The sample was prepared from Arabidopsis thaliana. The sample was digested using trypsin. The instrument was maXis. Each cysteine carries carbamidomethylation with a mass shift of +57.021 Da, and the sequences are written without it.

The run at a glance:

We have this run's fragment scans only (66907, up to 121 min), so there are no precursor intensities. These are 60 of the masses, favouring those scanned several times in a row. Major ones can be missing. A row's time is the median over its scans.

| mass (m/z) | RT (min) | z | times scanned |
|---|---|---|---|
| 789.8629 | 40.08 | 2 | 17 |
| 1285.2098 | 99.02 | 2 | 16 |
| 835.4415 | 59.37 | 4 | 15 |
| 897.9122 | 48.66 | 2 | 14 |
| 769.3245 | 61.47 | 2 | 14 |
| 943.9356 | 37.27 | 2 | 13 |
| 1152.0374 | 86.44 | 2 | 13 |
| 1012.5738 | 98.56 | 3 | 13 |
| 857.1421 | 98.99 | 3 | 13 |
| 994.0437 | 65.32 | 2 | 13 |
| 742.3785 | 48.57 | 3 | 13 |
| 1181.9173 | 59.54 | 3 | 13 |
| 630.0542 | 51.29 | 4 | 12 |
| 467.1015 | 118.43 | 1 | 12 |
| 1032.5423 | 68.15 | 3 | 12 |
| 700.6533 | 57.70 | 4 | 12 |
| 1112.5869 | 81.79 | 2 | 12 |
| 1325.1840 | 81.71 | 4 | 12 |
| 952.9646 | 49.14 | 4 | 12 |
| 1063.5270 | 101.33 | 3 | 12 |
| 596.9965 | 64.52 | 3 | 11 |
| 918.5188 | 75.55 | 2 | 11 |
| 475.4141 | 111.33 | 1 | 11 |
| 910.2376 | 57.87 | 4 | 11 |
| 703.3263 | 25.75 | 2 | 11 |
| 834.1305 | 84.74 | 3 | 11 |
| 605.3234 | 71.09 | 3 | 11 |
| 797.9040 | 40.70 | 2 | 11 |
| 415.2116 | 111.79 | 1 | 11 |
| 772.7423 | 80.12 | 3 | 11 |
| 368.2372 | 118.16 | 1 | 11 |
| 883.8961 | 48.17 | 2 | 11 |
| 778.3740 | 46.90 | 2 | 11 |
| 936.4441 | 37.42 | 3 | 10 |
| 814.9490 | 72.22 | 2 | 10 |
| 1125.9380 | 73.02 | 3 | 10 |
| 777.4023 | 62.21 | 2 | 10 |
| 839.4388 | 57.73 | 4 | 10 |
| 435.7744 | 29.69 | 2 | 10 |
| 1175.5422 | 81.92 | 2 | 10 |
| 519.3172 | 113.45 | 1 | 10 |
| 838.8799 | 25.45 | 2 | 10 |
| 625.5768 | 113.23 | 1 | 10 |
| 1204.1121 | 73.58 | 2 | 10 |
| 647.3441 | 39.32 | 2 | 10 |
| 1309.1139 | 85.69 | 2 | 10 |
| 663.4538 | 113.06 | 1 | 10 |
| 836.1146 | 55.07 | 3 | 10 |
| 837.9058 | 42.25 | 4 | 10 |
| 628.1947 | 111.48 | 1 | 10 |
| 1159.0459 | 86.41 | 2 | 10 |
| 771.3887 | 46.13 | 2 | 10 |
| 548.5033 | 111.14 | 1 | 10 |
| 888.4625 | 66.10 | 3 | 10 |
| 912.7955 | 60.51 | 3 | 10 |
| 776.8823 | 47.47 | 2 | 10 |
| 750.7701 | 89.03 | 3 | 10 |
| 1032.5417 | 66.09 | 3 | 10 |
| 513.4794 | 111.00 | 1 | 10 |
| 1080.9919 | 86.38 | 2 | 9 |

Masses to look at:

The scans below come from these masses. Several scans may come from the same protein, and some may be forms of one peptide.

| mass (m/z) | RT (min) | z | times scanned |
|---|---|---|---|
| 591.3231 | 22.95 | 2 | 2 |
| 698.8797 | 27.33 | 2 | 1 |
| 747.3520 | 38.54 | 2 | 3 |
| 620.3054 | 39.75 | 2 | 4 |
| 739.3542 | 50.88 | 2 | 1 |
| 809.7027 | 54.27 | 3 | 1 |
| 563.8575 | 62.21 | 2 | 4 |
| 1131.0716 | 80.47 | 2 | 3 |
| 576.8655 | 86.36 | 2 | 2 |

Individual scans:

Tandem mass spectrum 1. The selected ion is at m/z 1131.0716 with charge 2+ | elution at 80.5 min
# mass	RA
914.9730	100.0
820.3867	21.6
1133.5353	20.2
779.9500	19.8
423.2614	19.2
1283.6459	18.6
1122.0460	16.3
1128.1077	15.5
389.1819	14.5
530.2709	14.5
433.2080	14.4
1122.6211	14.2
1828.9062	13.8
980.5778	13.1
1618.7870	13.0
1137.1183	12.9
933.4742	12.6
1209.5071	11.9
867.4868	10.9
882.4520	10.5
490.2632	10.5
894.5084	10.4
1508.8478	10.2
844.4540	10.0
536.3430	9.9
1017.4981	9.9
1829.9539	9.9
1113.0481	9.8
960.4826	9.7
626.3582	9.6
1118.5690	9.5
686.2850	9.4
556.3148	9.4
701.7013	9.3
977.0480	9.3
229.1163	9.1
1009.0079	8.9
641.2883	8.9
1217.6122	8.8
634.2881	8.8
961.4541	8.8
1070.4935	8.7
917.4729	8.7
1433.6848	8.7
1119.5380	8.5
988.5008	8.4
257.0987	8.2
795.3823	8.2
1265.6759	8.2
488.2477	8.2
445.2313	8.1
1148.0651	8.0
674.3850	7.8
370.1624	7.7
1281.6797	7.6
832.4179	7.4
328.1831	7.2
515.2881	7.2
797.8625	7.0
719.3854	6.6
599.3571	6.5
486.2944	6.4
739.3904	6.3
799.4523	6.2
Leading candidate: DLGFPLSTFTCNQMLILYK
Posterior probability: 90%
Marked peaks:
m/z 914.9730: y15^2
m/z 423.2614: y3
m/z 1283.6459: y10
m/z 1122.0460: precursor-18^2
m/z 530.2709: b5
m/z 433.2080: b4
m/z 1828.9062: y15
m/z 1618.7870: y13
m/z 536.3430: y4
m/z 960.4826: b9-18
m/z 229.1163: b2
m/z 988.5008: y16^2

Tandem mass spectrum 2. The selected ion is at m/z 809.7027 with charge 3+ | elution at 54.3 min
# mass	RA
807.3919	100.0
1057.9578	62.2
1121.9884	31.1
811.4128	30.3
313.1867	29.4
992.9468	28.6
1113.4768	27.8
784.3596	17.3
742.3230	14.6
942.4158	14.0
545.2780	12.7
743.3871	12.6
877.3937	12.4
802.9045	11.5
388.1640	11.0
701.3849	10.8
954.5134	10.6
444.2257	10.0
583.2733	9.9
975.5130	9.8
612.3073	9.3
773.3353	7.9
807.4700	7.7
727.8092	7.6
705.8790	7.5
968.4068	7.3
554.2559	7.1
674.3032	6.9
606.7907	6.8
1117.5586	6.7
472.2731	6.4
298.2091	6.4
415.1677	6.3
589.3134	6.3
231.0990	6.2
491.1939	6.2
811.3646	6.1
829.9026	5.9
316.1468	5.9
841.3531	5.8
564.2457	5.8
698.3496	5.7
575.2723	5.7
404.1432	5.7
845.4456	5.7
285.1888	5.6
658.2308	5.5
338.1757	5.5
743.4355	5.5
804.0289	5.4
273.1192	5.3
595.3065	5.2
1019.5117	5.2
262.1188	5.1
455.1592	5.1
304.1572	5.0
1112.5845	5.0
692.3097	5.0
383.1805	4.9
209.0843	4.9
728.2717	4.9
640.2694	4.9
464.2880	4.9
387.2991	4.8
Leading candidate: ALQMTEWLDENKQFEMEER
Posterior probability: 99%
Marked peaks:
m/z 1057.9578: y16^2
m/z 1121.9884: y17^2
m/z 313.1867: b3
m/z 1113.4768: y17-17^2
m/z 784.3596: y12^2
m/z 545.2780: b5
m/z 877.3937: y13^2
m/z 444.2257: b4
m/z 727.8092: y11^2
m/z 968.4068: y7
m/z 564.2457: y4
m/z 285.1888: a3
m/z 804.0289: precursor-17^3
m/z 304.1572: y2

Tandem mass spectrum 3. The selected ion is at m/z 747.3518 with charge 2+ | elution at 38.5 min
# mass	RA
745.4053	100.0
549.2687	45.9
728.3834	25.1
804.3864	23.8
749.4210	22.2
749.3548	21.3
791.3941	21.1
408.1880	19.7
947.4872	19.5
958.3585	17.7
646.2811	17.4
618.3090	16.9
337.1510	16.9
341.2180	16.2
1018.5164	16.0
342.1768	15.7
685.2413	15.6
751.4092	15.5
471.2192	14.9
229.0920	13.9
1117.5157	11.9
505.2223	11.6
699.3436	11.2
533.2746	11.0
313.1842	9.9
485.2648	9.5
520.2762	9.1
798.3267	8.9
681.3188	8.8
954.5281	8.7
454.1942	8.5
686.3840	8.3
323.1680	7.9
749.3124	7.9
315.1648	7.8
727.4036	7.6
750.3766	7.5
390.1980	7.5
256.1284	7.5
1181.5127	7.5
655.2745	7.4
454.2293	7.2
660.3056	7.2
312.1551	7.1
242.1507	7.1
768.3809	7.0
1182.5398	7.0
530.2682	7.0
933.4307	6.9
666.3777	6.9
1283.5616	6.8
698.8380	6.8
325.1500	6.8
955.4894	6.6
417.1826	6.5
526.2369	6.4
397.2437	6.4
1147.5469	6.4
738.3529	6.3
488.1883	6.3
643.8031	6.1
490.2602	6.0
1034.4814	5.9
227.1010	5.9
Leading candidate: ALQM[+15.9949]TEWLDENK
Posterior probability: 90%
Marked peaks:
m/z 804.3864: y6
m/z 646.2811: y10-18^2
m/z 618.3090: y5
m/z 1117.5157: y9-64
m/z 505.2223: y4
m/z 313.1842: b3
m/z 390.1980: y3
m/z 1181.5127: y9
m/z 933.4307: y7
m/z 1034.4814: y8

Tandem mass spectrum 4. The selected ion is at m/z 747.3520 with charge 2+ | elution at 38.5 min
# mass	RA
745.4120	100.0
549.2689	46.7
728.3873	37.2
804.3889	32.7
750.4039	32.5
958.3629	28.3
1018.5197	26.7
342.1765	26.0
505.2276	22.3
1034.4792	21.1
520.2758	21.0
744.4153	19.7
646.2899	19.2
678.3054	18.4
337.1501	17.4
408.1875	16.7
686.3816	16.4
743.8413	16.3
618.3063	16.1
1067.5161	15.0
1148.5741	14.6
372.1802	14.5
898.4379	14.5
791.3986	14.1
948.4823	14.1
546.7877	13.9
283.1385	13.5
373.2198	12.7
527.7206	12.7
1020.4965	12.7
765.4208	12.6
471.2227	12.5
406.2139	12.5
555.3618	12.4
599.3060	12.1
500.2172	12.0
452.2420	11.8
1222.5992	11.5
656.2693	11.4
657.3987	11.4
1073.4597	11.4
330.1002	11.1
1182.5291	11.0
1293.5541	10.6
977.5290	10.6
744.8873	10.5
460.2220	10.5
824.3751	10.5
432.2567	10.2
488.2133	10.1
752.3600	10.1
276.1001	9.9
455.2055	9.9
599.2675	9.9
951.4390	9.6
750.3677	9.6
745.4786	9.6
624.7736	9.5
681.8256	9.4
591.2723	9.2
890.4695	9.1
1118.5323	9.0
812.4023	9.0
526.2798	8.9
Same precursor as scan 3 and at about the same time. The peaks in common include scan 3's y4, y5, y6 and y8.
Leading candidate: ALQM[+15.9949]TEWLDENK
Posterior probability: 90%
Marked peaks:
m/z 804.3889: y6
m/z 505.2276: y4
m/z 1034.4792: y8
m/z 646.2899: y10-18^2
m/z 618.3063: y5
m/z 460.2220: b4
m/z 591.2723: y9^2

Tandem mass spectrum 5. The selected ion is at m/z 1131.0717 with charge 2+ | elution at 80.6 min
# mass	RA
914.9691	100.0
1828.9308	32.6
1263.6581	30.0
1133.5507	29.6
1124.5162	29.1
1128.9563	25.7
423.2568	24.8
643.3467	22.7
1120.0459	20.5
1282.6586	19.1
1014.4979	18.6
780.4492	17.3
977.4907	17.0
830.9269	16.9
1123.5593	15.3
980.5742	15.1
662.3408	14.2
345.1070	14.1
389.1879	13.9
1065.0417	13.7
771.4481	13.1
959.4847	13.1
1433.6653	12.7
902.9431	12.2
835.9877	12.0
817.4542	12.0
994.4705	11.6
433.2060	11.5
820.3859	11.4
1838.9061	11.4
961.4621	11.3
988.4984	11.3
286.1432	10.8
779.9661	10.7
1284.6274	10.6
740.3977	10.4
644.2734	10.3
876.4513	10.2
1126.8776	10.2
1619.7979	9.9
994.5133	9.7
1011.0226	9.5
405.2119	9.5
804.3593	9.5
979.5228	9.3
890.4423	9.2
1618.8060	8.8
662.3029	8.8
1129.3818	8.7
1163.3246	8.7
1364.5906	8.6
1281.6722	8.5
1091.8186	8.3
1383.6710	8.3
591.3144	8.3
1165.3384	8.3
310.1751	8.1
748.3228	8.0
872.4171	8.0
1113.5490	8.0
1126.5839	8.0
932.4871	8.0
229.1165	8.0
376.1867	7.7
The same precursor as scan 1 and at about the same time. Shared peaks include scan 1's b2, b4, y3, y13, y15, y15^2 and y16^2.
Leading candidate: DLGFPLSTFTCNQMLILYK
Posterior probability: 90%
Marked peaks:
m/z 914.9691: y15^2
m/z 1828.9308: y15
m/z 423.2568: y3
m/z 643.3467: b6
m/z 1065.0417: y18-17^2
m/z 433.2060: b4
m/z 1838.9061: b16
m/z 988.4984: y16^2
m/z 286.1432: b3
m/z 1619.7979: y13 13C
m/z 405.2119: a4
m/z 1618.8060: y13
m/z 310.1751: y2
m/z 229.1165: b2

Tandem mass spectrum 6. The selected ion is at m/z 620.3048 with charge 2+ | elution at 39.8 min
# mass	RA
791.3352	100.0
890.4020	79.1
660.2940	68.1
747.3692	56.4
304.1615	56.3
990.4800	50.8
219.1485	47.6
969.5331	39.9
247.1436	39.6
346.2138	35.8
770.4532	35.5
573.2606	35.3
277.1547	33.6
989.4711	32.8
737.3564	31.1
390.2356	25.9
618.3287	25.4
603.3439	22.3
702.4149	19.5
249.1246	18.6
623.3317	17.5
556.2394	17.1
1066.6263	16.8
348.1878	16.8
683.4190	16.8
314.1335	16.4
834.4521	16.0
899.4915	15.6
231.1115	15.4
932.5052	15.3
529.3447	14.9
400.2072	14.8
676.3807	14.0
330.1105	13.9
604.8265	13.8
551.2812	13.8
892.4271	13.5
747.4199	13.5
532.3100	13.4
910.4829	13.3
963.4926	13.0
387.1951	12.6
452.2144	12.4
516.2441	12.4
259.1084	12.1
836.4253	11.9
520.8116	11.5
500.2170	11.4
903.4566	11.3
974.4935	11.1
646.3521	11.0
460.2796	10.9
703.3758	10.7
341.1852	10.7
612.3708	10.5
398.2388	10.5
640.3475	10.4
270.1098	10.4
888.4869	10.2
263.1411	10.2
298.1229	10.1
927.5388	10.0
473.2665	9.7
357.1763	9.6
Leading candidate: EFESAM[+15.9949]LQLR
Posterior probability: 90%
Marked peaks:
m/z 770.4532: y7-64
m/z 249.1246: a2
m/z 683.4190: y6-64
m/z 834.4521: y7
m/z 899.4915: y8-64
m/z 529.3447: y4
m/z 676.3807: y5
m/z 747.4199: y6
m/z 963.4926: y8
m/z 259.1084: b2-18

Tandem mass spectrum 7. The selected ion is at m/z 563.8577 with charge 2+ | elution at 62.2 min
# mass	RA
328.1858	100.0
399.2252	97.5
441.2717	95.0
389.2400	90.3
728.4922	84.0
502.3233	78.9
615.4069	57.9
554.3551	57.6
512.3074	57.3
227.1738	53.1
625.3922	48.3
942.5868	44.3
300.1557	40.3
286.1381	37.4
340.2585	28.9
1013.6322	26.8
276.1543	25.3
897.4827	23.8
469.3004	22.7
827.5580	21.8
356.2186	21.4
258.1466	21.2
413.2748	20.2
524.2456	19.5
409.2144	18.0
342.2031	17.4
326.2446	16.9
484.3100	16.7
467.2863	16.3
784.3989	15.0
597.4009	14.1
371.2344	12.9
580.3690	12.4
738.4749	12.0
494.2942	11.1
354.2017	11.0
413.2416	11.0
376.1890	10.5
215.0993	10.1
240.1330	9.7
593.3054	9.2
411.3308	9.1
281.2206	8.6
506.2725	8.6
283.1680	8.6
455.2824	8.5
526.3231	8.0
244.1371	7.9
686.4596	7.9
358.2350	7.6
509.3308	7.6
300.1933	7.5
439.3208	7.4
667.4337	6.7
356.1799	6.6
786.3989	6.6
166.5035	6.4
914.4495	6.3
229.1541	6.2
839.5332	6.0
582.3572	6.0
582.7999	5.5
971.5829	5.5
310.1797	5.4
Leading candidate: IADVLLLLEK
Posterior probability: 99%
Marked peaks:
m/z 328.1858: int. DVL
m/z 399.2252: b4
m/z 441.2717: int. DVLL
m/z 389.2400: y3
m/z 728.4922: y6
m/z 502.3233: y4
m/z 615.4069: y5
m/z 512.3074: b5
m/z 227.1738: int. LL
m/z 625.3922: b6
m/z 942.5868: y8
m/z 300.1557: b3
m/z 286.1381: int. ADV
m/z 340.2585: int. LLL
m/z 1013.6322: y9
m/z 276.1543: y2
m/z 469.3004: int. LLLE
m/z 827.5580: y7
m/z 356.2186: int. LLE
m/z 258.1466: y2-18
m/z 326.2446: int. VLL
m/z 484.3100: y4-18
m/z 597.4009: y5-18
m/z 738.4749: b7
m/z 494.2942: b5-18

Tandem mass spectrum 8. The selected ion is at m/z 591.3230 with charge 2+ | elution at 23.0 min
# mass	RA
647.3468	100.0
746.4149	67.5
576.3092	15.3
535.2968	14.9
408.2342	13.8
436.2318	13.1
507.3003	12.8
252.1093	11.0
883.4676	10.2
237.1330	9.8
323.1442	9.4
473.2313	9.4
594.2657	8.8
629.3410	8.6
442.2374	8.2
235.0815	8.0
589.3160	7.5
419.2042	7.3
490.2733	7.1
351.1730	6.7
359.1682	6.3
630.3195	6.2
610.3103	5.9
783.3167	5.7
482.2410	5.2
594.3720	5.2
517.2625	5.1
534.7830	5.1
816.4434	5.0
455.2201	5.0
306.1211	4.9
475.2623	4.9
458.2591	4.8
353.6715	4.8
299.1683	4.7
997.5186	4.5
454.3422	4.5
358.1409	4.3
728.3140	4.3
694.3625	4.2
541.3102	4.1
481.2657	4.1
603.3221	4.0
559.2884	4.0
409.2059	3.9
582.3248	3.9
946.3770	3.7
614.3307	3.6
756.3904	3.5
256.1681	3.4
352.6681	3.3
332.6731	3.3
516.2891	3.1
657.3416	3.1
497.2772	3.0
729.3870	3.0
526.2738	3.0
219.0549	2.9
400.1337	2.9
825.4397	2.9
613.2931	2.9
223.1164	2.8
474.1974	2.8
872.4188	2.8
Leading candidate: LANHVATSNVR
Posterior probability: 99%
Marked peaks:
m/z 647.3468: y6
m/z 746.4149: y7
m/z 576.3092: y5
m/z 535.2968: b5
m/z 408.2342: a4
m/z 436.2318: b4
m/z 507.3003: a5
m/z 252.1093: int. NH
m/z 883.4676: y8
m/z 237.1330: int. HV
m/z 323.1442: int. ANH
m/z 629.3410: y6-18
m/z 442.2374: y8^2
m/z 589.3160: b6-17
m/z 419.2042: b4-17
m/z 630.3195: y6-17
m/z 534.7830: y10^2
m/z 475.2623: y4
m/z 299.1683: b3
m/z 997.5186: y9
m/z 559.2884: y5-17
m/z 582.3248: precursor-18^2
m/z 729.3870: y7-17
m/z 526.2738: y10-17^2

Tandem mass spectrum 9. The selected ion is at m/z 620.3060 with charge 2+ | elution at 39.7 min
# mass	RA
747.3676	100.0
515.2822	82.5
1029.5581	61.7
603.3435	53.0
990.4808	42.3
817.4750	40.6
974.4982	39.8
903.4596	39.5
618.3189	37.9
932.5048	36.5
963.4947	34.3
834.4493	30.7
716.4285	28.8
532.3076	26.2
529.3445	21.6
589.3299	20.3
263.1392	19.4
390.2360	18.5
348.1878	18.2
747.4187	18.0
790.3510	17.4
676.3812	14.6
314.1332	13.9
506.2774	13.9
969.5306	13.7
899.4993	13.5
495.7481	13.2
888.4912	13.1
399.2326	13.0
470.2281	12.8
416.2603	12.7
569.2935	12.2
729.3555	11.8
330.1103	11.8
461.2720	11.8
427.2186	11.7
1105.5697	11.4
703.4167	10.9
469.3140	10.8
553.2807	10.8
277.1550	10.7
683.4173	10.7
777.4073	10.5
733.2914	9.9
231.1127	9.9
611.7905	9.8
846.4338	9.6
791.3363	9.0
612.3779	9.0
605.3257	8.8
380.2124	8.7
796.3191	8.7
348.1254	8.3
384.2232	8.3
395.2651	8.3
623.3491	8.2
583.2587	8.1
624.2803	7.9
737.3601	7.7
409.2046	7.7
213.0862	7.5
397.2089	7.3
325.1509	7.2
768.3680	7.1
The same precursor as scan 6 and at about the same time. The peaks in common include that scan's y4, y5, y6, y7 and y8.
Leading candidate: EFESAM[+15.9949]LQLR
Posterior probability: 90%
Marked peaks:
m/z 963.4947: y8
m/z 834.4493: y7
m/z 529.3445: y4
m/z 747.4187: y6
m/z 676.3812: y5
m/z 899.4993: y8-64
m/z 399.2326: y3-17
m/z 416.2603: y3
m/z 683.4173: y6-64
m/z 611.7905: precursor-17^2
m/z 612.3779: y5-64

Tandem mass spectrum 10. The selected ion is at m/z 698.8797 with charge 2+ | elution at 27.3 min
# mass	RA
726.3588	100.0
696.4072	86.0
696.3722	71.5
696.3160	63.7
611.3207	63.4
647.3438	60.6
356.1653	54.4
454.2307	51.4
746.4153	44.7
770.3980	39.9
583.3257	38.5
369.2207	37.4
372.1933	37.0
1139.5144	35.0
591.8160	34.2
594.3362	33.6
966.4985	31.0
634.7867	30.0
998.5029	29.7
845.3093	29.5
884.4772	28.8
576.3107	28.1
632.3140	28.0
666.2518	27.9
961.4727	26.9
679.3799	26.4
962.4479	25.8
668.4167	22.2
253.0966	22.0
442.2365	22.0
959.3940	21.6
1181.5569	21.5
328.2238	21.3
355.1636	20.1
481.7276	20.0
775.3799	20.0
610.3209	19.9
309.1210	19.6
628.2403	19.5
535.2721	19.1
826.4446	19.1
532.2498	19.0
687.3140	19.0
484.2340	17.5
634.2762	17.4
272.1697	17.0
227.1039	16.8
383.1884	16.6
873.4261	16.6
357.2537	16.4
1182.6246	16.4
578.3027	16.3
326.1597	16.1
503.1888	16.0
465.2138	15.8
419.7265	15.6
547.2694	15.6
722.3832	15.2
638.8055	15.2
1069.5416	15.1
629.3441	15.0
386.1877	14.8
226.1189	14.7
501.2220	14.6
Against scan 8, the neutral mass is about 215.11 Da heavier. Recurring here: that scan's y5, y6, y7 and y8^2.
Leading candidate: TLLAN[+0.9840]HVATSNVR
Posterior probability: 99%
Marked peaks:
m/z 647.3438: y6
m/z 746.4153: y7
m/z 591.8160: y11^2
m/z 998.5029: y9
m/z 576.3107: y5
m/z 442.2365: y8^2
m/z 328.2238: b3
m/z 535.2721: y10^2
m/z 1182.6246: y11
m/z 1069.5416: y10

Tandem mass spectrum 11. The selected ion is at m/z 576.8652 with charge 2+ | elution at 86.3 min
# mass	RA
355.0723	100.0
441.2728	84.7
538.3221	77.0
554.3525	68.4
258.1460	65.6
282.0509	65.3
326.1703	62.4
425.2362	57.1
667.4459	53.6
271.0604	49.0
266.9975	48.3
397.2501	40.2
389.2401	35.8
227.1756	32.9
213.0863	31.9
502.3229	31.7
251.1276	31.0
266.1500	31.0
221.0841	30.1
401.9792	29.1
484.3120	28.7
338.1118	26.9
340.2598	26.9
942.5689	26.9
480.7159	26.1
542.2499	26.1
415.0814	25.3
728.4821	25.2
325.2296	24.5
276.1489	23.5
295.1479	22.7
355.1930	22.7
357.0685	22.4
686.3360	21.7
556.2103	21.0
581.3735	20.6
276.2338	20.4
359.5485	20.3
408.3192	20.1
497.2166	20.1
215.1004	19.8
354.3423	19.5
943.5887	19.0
Compared with scan 7, the neutral mass is about 26.01 Da heavier. The peaks in common include that scan's y3, y4, y6 and y8. Shifted by that mass: that scan's b3 to 326.1703, b4 to 425.2362, b5 to 538.3221.
Leading candidate: [+26.0157]-IADVLLLLEK
Posterior probability: 90%
Marked peaks:
m/z 441.2728: int. DVLL
m/z 538.3221: b5
m/z 258.1460: y2-18
m/z 326.1703: b3
m/z 425.2362: b4
m/z 389.2401: y3
m/z 502.3229: y4
m/z 484.3120: y4-18
m/z 340.2598: int. LLL
m/z 942.5689: y8
m/z 728.4821: y6

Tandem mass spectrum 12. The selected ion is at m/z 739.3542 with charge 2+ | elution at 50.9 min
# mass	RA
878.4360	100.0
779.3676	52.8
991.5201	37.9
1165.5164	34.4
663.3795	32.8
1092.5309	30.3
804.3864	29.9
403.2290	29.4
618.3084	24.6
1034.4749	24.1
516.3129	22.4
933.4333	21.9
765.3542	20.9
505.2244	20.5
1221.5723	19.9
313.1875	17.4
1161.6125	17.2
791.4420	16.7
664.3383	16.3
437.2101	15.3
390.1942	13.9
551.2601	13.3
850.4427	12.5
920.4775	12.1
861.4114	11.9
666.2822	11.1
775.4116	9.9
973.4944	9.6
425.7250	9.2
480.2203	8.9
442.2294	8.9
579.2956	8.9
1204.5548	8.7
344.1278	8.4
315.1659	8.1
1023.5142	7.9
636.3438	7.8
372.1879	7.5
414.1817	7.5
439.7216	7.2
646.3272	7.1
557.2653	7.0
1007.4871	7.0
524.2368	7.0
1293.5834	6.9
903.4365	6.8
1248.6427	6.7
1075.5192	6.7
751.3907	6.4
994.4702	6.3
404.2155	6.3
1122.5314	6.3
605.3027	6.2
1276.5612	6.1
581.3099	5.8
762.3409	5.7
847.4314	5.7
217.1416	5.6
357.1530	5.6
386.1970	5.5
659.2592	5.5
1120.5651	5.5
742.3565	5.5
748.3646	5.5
Relative to scan 3, the neutral mass is about 16.00 Da lighter. Shared peaks include that scan's b3, y3, y4, y5, y6, y7 and y8. Shifted by that mass: scan 3's y9 to 1165.5164.
Leading candidate: ALQMTEWLDENK
Posterior probability: 99%
Marked peaks:
m/z 1165.5164: y9
m/z 804.3864: y6
m/z 618.3084: y5
m/z 1034.4749: y8
m/z 933.4333: y7
m/z 505.2244: y4
m/z 313.1875: b3
m/z 390.1942: y3
m/z 973.4944: b8
m/z 372.1879: y3-18
m/z 1293.5834: y10
m/z 1276.5612: y10-17

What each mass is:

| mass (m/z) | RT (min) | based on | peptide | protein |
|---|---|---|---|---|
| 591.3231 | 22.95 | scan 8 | LANHVATSNVR | At1g15480 |
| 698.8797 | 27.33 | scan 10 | TLLAN[+0.9840]HVATSNVR | At1g15480 |
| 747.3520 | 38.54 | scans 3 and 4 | ALQM[+15.9949]TEWLDENK | At1g15480 |
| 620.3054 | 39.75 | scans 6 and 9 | EFESAM[+15.9949]LQLR | At1g15480 |
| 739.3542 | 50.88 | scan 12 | ALQMTEWLDENK | At1g15480 |
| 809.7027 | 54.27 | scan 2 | ALQMTEWLDENKQFEMEER | At1g15480 |
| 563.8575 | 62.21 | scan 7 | IADVLLLLEK | At1g15480 |
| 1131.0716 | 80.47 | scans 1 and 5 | DLGFPLSTFTCNQMLILYK | At1g15480 |
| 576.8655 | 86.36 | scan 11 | [+26.0157]-IADVLLLLEK | At1g15480 |

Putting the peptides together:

- Scans 1, 2, 3, 4, 5, 6, 7, 8, 9, 10, 11 and 12: 7 peptides of Pentatricopeptide repeat-containing protein At1g15480, mitochondrial (At1g15480, Q9XI21). These scans cover residues 160-169, 177-195, 232-244, 255-273 and 280-289 of its 594 residues.